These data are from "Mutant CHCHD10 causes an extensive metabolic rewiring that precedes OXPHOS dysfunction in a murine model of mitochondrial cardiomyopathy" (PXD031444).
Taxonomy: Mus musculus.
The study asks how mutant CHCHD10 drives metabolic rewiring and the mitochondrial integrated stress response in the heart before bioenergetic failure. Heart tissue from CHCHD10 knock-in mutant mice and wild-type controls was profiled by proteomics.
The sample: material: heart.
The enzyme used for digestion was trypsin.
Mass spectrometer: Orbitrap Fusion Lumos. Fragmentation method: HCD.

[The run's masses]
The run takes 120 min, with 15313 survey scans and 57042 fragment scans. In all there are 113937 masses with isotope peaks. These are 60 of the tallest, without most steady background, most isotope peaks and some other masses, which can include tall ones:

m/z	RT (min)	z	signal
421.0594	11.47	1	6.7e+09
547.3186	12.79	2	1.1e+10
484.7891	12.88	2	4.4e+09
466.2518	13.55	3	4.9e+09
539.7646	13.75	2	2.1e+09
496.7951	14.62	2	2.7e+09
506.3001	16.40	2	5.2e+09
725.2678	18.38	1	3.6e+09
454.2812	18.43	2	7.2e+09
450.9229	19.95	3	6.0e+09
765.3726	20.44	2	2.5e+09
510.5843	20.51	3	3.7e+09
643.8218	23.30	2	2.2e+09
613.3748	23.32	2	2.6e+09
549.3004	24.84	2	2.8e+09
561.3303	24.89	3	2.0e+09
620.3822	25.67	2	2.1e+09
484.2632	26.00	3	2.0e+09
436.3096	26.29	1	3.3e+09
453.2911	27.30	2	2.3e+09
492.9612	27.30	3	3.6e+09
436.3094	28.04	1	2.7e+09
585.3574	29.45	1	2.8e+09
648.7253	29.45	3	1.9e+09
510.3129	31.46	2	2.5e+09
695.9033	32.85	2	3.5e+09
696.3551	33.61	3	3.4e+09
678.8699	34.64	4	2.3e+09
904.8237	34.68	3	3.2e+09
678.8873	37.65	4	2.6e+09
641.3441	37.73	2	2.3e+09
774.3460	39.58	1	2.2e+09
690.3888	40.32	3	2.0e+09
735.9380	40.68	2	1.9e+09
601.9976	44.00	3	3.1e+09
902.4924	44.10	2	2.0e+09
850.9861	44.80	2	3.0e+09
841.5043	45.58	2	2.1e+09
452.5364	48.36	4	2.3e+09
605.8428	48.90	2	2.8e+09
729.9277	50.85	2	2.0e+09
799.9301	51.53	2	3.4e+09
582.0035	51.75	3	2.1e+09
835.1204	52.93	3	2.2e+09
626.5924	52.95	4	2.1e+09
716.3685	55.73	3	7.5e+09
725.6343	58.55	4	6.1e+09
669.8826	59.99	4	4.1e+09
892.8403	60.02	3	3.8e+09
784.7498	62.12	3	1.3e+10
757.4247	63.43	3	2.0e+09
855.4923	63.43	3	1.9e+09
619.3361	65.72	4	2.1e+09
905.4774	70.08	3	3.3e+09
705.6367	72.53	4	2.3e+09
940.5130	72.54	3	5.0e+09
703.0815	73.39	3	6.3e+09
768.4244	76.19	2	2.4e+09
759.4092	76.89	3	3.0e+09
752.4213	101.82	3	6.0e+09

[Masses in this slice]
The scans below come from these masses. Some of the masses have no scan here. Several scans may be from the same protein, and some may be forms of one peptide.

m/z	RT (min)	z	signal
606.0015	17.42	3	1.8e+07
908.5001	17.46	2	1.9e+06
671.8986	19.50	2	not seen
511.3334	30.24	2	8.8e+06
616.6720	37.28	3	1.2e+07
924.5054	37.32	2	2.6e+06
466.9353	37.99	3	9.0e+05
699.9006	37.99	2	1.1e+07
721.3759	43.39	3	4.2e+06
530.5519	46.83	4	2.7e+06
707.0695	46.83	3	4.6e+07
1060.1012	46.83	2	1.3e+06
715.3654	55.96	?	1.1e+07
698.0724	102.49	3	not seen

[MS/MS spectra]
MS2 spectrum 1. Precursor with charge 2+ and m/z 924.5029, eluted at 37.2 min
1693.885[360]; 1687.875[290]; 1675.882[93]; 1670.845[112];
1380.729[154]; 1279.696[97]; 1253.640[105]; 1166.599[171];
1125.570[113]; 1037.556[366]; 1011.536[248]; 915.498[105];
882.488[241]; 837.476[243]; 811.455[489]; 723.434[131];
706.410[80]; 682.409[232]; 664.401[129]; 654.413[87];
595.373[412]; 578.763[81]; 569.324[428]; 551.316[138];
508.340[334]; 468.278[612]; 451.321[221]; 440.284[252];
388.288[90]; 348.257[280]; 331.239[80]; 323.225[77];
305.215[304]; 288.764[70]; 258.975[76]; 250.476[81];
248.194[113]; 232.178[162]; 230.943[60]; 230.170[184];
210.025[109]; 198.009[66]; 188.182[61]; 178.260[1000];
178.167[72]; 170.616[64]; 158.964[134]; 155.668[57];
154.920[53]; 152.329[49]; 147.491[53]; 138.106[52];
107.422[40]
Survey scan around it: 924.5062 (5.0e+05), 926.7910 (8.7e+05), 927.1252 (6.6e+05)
Best candidate: [TMTpro]-YTIEAENQSGK[TMTpro] (very high, 99%)
Explained peaks: 451.321 y1 | 508.340 y2 | 595.373 y3 | 723.434 y4 | 837.476 y5 | 1037.556 y7 | 1166.599 y8 | 1279.696 y9 | 1380.729 y10 | 468.278 b1 | 569.324 b2 | 682.409 b3 | 811.455 b4 | 882.488 b5 | 1011.536 b6 | 1125.570 b7 | 1253.640 b8 | 706.410 y4-NH3 | 551.316 b2-H2O | 664.401 b3-H2O | 440.284 a1 | 654.413 a3 | 915.498 prec-H2O^2 | 305.215 tag ion

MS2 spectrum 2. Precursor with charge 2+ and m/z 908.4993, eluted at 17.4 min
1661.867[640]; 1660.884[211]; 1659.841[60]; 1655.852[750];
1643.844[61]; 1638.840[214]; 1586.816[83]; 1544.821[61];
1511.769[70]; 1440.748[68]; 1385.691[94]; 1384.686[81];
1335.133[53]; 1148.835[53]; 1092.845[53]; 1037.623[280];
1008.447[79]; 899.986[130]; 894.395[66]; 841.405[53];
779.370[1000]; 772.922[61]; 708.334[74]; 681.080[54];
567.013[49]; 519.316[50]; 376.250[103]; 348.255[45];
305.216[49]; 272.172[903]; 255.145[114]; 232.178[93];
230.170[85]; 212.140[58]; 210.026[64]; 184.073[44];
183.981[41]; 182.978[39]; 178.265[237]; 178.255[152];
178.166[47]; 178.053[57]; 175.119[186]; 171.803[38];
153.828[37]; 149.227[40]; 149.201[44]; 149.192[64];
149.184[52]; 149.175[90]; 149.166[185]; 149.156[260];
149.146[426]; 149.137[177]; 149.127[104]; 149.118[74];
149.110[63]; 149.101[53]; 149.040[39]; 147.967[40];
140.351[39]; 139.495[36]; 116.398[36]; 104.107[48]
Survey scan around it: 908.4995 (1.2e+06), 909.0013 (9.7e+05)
Best candidate: [TMTpro]-AK[TMTpro]NDAGYSEPR (very high, 99%)
Explained peaks: 175.119 y1 | 272.172 y2 | 708.334 y6 | 779.370 y7 | 894.395 y8 | 1008.447 y9 | 1440.748 y10 | 376.250 b1 | 1037.623 b4 | 1544.821 b9 | 772.922 b9^2 | 255.145 y2-NH3 | 348.255 a1 | 899.986 prec-NH3^2 | 305.216 tag ion

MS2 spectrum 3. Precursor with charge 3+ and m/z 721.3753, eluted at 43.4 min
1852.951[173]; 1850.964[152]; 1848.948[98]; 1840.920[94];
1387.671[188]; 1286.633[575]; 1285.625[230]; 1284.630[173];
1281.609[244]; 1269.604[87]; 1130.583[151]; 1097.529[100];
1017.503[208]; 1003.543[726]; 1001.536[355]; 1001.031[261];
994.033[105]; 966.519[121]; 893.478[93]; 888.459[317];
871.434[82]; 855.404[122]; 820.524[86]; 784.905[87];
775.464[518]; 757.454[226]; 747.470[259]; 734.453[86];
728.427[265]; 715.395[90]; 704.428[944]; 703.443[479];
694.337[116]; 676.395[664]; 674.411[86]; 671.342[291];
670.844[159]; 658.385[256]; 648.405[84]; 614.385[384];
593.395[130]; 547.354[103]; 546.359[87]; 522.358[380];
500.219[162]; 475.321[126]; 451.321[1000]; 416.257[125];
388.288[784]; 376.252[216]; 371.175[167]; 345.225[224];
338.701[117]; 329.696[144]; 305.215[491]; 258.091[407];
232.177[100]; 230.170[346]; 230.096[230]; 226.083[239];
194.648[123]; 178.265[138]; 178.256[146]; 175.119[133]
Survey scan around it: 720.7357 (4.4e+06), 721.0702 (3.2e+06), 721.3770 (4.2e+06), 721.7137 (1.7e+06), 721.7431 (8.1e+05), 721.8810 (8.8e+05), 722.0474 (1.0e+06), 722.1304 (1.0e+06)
Best candidate: ENK[TMTpro]VPC[Carbamidomethyl]LEC[Carbamidomethyl]NYK[TMTpro] (high, 90%)
Explained peaks: 451.321 y1 | 614.385 y2 | 728.427 y3 | 888.459 y4 | 1017.503 y5 | 1130.583 y6 | 1387.671 y8 | 694.337 y8^2 | 676.395 b3 | 338.701 b3^2 | 775.464 b4 | 871.434 y4-NH3 | 226.083 b2-H2O | 658.385 b3-H2O | 329.696 b3-H2O^2 | 757.454 b4-H2O | 648.405 a3 | 747.470 a4 | 371.175 int(PC[Carbamidomethyl]L) | 500.219 int(PC[Carbamidomethyl]LE) | 305.215 tag ion

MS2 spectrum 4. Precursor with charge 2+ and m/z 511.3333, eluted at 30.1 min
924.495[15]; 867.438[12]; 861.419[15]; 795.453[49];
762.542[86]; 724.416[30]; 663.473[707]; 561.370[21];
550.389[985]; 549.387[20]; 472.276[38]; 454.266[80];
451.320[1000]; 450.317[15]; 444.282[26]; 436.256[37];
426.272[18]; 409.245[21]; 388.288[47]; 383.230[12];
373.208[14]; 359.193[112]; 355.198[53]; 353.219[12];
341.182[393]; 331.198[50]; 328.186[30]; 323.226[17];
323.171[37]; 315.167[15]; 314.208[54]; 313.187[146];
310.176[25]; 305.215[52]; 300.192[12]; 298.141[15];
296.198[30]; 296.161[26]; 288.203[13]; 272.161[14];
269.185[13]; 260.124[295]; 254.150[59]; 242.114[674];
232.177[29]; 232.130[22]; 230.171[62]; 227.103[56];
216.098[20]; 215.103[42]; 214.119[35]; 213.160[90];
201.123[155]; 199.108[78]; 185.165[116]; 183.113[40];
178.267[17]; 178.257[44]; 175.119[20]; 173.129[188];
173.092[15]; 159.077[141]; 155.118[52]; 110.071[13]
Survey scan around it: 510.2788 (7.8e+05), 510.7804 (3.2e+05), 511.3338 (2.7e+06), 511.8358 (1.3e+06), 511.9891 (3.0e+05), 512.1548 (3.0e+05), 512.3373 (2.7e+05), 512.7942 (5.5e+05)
Best candidate: SATVLVK[TMTpro] (high, 95%)
Explained peaks: 451.320 y1 | 550.389 y2 | 663.473 y3 | 762.542 y4 | 159.077 b2 | 260.124 b3 | 359.193 b4 | 472.276 b5 | 242.114 b3-H2O | 341.182 b4-H2O | 454.266 b5-H2O | 232.130 a3 | 331.198 a4 | 444.282 a5 | 173.092 int(AT) | 173.129 int(TV-CO) | 183.113 int(TV-H2O) | 185.165 int(VL-CO) | 201.123 int(TV) | 213.160 int(VL) | 254.150 int(ATV-H2O) | 272.161 int(ATV) | 296.198 int(TVL-H2O) | 314.208 int(TVL) | 305.215 tag ion

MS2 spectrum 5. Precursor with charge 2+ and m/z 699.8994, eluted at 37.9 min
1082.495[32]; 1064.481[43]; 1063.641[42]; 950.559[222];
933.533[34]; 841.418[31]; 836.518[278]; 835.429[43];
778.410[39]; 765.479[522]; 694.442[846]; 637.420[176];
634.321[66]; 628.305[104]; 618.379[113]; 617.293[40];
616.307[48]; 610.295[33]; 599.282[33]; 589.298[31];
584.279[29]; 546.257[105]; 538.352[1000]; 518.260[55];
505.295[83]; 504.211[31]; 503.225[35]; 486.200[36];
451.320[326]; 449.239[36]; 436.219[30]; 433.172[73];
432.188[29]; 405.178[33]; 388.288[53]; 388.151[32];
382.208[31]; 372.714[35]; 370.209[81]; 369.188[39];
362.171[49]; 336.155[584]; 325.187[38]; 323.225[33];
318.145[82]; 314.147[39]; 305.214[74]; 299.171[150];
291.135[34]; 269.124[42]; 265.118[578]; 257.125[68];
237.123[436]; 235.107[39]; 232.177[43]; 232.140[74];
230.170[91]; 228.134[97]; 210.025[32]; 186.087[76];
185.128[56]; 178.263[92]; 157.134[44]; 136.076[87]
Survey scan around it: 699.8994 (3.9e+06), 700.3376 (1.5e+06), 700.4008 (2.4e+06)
Best candidate: TYALNAAGVSK[TMTpro] (very high, 99%)
Explained peaks: 451.320 y1 | 538.352 y2 | 637.420 y3 | 694.442 y4 | 765.479 y5 | 836.518 y6 | 950.559 y7 | 1063.641 y8 | 265.118 b2 | 336.155 b3 | 449.239 b4 | 634.321 b6 | 933.533 y7-NH3 | 318.145 b3-H2O | 546.257 b5-NH3 | 616.307 b6-H2O | 617.293 b6-NH3 | 237.123 a2 | 157.134 int(AL-CO) | 185.128 int(AL) | 186.087 int(NA) | 228.134 int(LN) | 235.107 int(YA) | 257.125 int(NAA) | 299.171 int(ALN) | 314.147 int(NAAG) | 370.209 int(ALNA) | 136.076 immonium Y | 305.214 tag ion

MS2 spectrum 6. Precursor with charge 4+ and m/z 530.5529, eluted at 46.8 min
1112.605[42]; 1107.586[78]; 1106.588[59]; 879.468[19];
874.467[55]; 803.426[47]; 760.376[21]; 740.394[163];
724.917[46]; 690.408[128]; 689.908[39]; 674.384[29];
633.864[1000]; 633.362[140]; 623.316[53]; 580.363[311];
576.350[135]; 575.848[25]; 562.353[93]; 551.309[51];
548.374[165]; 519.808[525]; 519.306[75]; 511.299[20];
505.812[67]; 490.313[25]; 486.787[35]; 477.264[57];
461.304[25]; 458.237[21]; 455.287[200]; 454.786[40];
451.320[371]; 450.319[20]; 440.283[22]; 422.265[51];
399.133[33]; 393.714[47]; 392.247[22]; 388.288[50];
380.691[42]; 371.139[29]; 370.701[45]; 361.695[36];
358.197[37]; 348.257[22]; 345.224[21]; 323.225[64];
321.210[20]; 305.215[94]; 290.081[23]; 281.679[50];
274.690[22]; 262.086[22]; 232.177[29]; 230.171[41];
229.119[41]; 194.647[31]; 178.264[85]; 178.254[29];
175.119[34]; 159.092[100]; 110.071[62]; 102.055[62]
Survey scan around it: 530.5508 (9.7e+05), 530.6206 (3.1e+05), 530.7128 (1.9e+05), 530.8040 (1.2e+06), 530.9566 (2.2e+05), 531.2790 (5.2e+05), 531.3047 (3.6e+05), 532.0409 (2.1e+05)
Best candidate: [TMTpro]-GDK[TMTpro]ELDLC[Carbamidomethyl]EK[TMTpro] (very high, 99%)
Explained peaks: 451.320 y1 | 580.363 y2 | 740.394 y3 | 370.701 y3^2 | 477.264 b2 | 455.287 b3^2 | 519.808 b4^2 | 576.350 b5^2 | 633.864 b6^2 | 690.408 b7^2 | 562.353 y2-H2O | 281.679 y2-H2O^2 | 361.695 y3-H2O^2 | 511.299 b4-NH3^2 | 229.119 int(LD) | 262.086 int(C[Carbamidomethyl]E-CO) | 290.081 int(C[Carbamidomethyl]E) | 102.055 immonium E | 305.215 tag ion

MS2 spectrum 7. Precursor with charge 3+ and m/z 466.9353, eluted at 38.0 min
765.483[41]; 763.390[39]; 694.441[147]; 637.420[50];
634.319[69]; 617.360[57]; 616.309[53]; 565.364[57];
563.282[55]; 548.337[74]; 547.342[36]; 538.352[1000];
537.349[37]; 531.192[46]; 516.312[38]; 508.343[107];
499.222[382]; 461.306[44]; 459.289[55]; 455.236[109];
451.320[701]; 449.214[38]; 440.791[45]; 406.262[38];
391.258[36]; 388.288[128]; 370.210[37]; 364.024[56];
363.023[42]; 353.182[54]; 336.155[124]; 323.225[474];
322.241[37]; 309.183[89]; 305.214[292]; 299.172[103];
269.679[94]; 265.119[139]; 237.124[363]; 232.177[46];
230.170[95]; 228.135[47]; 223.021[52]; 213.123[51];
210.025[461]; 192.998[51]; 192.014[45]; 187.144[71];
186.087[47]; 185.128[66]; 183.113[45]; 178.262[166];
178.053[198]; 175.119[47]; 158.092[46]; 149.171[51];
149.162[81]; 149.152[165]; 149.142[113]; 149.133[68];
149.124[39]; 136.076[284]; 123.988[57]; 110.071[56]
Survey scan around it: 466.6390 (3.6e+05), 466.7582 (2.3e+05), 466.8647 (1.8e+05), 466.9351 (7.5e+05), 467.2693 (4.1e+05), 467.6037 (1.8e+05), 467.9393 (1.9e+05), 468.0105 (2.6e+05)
The same neutral mass as scan 5, in a different charge state and at about the same time. The peaks in common include that scan's b2, b3, b6, y1, y2, y3, y4 and y5.
Best candidate: TYALNAAGVSK[TMTpro] (very high, 99%)
Explained peaks: 451.320 y1 | 538.352 y2 | 269.679 y2^2 | 637.420 y3 | 694.441 y4 | 765.483 y5 | 265.119 b2 | 336.155 b3 | 563.282 b5 | 634.319 b6 | 616.309 b6-H2O | 237.124 a2 | 228.135 int(AGV) | 299.172 int(ALN) | 370.210 int(ALNA) | 136.076 immonium Y | 305.214 tag ion

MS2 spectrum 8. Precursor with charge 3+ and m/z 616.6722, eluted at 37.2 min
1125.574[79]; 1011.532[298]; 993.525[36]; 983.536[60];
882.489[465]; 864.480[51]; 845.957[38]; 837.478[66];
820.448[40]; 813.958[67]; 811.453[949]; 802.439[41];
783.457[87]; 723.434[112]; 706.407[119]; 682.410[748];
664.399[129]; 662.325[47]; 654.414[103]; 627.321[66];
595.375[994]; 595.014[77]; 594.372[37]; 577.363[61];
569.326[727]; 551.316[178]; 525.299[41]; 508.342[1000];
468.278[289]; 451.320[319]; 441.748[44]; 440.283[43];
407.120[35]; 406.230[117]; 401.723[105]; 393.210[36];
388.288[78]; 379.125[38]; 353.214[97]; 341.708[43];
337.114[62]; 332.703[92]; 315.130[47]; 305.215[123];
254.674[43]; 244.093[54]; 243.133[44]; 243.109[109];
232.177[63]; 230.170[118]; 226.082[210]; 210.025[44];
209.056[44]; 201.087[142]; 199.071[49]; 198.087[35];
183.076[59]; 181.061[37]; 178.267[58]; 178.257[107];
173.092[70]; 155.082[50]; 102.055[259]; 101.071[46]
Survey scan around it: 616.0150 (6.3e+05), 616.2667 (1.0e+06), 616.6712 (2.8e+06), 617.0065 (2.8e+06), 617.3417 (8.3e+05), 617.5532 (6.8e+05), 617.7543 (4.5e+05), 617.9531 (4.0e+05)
The same neutral mass as scan 1, at another charge and at about the same time. Recurring here: scan 1's b5, b6, b7, y1, y2, y3, y4 and y5.
Best candidate: [TMTpro]-YTIEAENQSGK[TMTpro] (very high, 99%)
Explained peaks: 451.320 y1 | 508.342 y2 | 254.674 y2^2 | 595.375 y3 | 723.434 y4 | 837.478 y5 | 468.278 b1 | 569.326 b2 | 682.410 b3 | 811.453 b4 | 882.489 b5 | 1011.532 b6 | 1125.574 b7 | 577.363 y3-H2O | 706.407 y4-NH3 | 353.214 y4-H2O^2 | 820.448 y5-NH3 | 551.316 b2-H2O | 664.399 b3-H2O | 864.480 b5-H2O | 993.525 b6-H2O | 440.283 a1 | 654.414 a3 | 783.457 a4 | 983.536 a6 | 173.092 int(EA-CO) | 183.076 int(EA-H2O) | 201.087 int(EA) | 226.082 int(EN-H2O) | 243.109 int(NQ) | 243.133 int(IE) | 244.093 int(EN) | 315.130 int(AEN) | 101.071 immonium Q | 102.055 immonium E | 305.215 tag ion

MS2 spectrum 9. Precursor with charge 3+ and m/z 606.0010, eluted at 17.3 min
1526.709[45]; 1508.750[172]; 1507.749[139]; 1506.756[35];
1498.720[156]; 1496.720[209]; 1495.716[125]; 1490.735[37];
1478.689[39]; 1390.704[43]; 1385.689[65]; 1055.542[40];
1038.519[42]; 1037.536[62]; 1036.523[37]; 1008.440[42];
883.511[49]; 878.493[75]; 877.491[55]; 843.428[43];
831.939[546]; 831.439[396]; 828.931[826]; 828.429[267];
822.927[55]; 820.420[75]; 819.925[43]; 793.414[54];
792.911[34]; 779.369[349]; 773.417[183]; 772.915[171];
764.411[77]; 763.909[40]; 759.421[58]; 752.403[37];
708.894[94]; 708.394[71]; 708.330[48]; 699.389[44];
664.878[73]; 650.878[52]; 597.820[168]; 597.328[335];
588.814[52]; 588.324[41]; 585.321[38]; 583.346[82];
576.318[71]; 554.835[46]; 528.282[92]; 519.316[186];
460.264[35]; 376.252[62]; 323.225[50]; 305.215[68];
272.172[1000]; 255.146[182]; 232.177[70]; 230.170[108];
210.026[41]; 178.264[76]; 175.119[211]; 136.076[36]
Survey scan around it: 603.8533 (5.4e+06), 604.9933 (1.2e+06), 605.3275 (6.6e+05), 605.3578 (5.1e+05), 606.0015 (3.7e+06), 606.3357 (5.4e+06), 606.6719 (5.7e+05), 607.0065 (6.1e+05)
The same neutral mass as scan 2, in a different charge state and at about the same time. Shared peaks include scan 2's b1, b9^2, y1, y2, y6, y7 and y9.
Best candidate: [TMTpro]-AK[TMTpro]NDAGYSEPR (very high, 99%)
Explained peaks: 175.119 y1 | 272.172 y2 | 708.330 y6 | 779.369 y7 | 1008.440 y9 | 376.252 b1 | 519.316 b4^2 | 554.835 b5^2 | 583.346 b6^2 | 664.878 b7^2 | 708.394 b8^2 | 772.915 b9^2 | 255.146 y2-NH3 | 699.389 b8-H2O^2 | 763.909 b9-H2O^2 | 136.076 immonium Y | 305.215 tag ion | 708.894 b8^2+i | 773.417 b9^2+i

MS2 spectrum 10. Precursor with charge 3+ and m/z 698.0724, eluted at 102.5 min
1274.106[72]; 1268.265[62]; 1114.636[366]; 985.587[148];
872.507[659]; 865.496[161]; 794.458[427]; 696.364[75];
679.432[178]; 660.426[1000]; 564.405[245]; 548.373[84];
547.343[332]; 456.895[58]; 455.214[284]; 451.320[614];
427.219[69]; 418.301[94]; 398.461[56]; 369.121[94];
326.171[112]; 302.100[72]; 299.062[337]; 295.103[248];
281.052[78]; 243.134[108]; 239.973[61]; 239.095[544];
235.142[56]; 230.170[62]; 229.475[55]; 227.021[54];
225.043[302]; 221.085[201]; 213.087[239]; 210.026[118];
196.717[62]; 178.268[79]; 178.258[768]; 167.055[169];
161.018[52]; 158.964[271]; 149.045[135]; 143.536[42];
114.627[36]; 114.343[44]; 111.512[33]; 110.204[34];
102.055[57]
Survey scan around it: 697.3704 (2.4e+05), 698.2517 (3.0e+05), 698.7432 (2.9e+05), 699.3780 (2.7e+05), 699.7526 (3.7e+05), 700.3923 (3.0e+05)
Best candidate: [TMTpro]-LEIPDLELADDLK[TMTpro] (very high, 99%)
Explained peaks: 451.320 y1 | 564.405 y2 | 679.432 y3 | 794.458 y4 | 865.496 y5 | 418.301 b1 | 547.343 b2 | 660.426 b3 | 872.507 b5 | 985.587 b6 | 1114.636 b7 | 213.087 int(PD) | 243.134 int(EI) | 302.100 int(ADD) | 326.171 int(IPD) | 455.214 int(EIPD) | 102.055 immonium E

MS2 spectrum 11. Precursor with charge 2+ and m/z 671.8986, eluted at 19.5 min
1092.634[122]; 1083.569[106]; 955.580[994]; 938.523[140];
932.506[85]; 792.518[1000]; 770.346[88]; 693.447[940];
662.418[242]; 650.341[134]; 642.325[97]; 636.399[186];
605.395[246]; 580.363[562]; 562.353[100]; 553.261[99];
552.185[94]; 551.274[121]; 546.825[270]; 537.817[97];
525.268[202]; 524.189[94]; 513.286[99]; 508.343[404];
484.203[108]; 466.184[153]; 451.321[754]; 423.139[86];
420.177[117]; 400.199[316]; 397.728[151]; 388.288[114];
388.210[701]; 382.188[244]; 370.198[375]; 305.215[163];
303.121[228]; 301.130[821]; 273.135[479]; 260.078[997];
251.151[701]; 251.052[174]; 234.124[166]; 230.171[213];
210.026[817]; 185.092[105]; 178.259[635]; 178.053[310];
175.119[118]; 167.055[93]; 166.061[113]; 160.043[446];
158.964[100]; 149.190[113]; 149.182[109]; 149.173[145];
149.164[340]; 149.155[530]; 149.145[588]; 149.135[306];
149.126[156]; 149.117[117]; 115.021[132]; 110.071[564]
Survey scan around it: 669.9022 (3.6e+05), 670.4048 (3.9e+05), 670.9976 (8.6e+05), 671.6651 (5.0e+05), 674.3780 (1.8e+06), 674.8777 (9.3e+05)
Best candidate: IHHYVIEK[TMTpro] (high, 90%)
Explained peaks: 451.321 y1 | 580.363 y2 | 693.447 y3 | 792.518 y4 | 955.580 y5 | 1092.634 y6 | 546.825 y6^2 | 251.151 b2 | 388.210 b3 | 551.274 b4 | 650.341 b5 | 562.353 y2-H2O | 537.817 y6-H2O^2 | 370.198 b3-H2O | 400.199 int(HYV) | 513.286 int(HYVI) | 110.071 immonium H | 305.215 tag ion

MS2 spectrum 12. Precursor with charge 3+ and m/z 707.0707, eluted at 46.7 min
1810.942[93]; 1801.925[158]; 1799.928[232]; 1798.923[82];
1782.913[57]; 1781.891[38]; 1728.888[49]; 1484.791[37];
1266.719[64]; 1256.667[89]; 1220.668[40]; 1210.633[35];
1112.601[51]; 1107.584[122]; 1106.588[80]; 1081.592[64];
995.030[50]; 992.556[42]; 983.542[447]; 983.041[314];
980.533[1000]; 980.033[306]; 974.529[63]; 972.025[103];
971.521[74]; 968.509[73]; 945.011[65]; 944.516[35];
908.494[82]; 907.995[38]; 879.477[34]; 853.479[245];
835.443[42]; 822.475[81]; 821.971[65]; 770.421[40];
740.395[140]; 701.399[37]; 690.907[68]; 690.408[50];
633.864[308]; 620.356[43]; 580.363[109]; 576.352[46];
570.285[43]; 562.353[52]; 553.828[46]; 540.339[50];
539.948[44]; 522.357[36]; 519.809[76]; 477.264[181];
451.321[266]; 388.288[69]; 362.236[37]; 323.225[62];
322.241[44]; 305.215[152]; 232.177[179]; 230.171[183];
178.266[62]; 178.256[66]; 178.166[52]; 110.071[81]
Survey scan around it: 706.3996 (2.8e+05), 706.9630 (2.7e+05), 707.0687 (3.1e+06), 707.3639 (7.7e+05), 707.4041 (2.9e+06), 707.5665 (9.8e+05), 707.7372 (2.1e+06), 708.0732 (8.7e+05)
Same neutral mass as scan 6, in a different charge state and at about the same time. The peaks in common include that scan's b2, b4^2, b5^2, b6^2, b7^2, y1, y2 and y3.
Best candidate: [TMTpro]-GDK[TMTpro]ELDLC[Carbamidomethyl]EK[TMTpro] (very high, 99%)
Explained peaks: 451.321 y1 | 580.363 y2 | 740.395 y3 | 853.479 y4 | 968.509 y5 | 1081.592 y6 | 1210.633 y7 | 821.971 y8^2 | 879.477 y9^2 | 362.236 b1 | 477.264 b2 | 519.809 b4^2 | 576.352 b5^2 | 1266.719 b6 | 633.864 b6^2 | 690.408 b7^2 | 770.421 b8^2 | 562.353 y2-H2O | 701.399 prec-NH3^3 | 305.215 tag ion | 690.907 b7^2+i | 822.475 y8^2+i

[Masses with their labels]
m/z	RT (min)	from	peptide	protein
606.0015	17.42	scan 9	[TMTpro]-AK[TMTpro]NDAGYSEPR	Ttn
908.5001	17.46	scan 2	[TMTpro]-AK[TMTpro]NDAGYSEPR	Ttn
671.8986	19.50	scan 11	IHHYVIEK[TMTpro]	Ttn
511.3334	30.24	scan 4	SATVLVK[TMTpro]	Ttn
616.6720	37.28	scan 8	[TMTpro]-YTIEAENQSGK[TMTpro]	Ttn
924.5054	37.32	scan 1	[TMTpro]-YTIEAENQSGK[TMTpro]	Ttn
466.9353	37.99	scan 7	TYALNAAGVSK[TMTpro]	Ttn
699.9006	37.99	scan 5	TYALNAAGVSK[TMTpro]	Ttn
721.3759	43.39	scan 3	ENK[TMTpro]VPC[Carbamidomethyl]LEC[Carbamidomethyl]NYK[TMTpro]	Ttn
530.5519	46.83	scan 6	[TMTpro]-GDK[TMTpro]ELDLC[Carbamidomethyl]EK[TMTpro]	Ttn
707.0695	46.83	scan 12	[TMTpro]-GDK[TMTpro]ELDLC[Carbamidomethyl]EK[TMTpro]	Ttn
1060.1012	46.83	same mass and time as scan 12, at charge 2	[TMTpro]-GDK[TMTpro]ELDLC[Carbamidomethyl]EK[TMTpro]	Ttn
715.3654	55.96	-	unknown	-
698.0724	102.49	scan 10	[TMTpro]-LEIPDLELADDLK[TMTpro]	Ttn

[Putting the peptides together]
- Scans 1, 2, 3, 4, 5, 6, 7, 8, 9, 10, 11 and 12: 8 peptides of Titin (Ttn, A2ASS6). These scans cover residues 30269-30276, 30409-30419, 30679-30690, 30704-30714, 30873-30882, 31230-31242, 31304-31314 and 31316-31322 of its 35213 residues.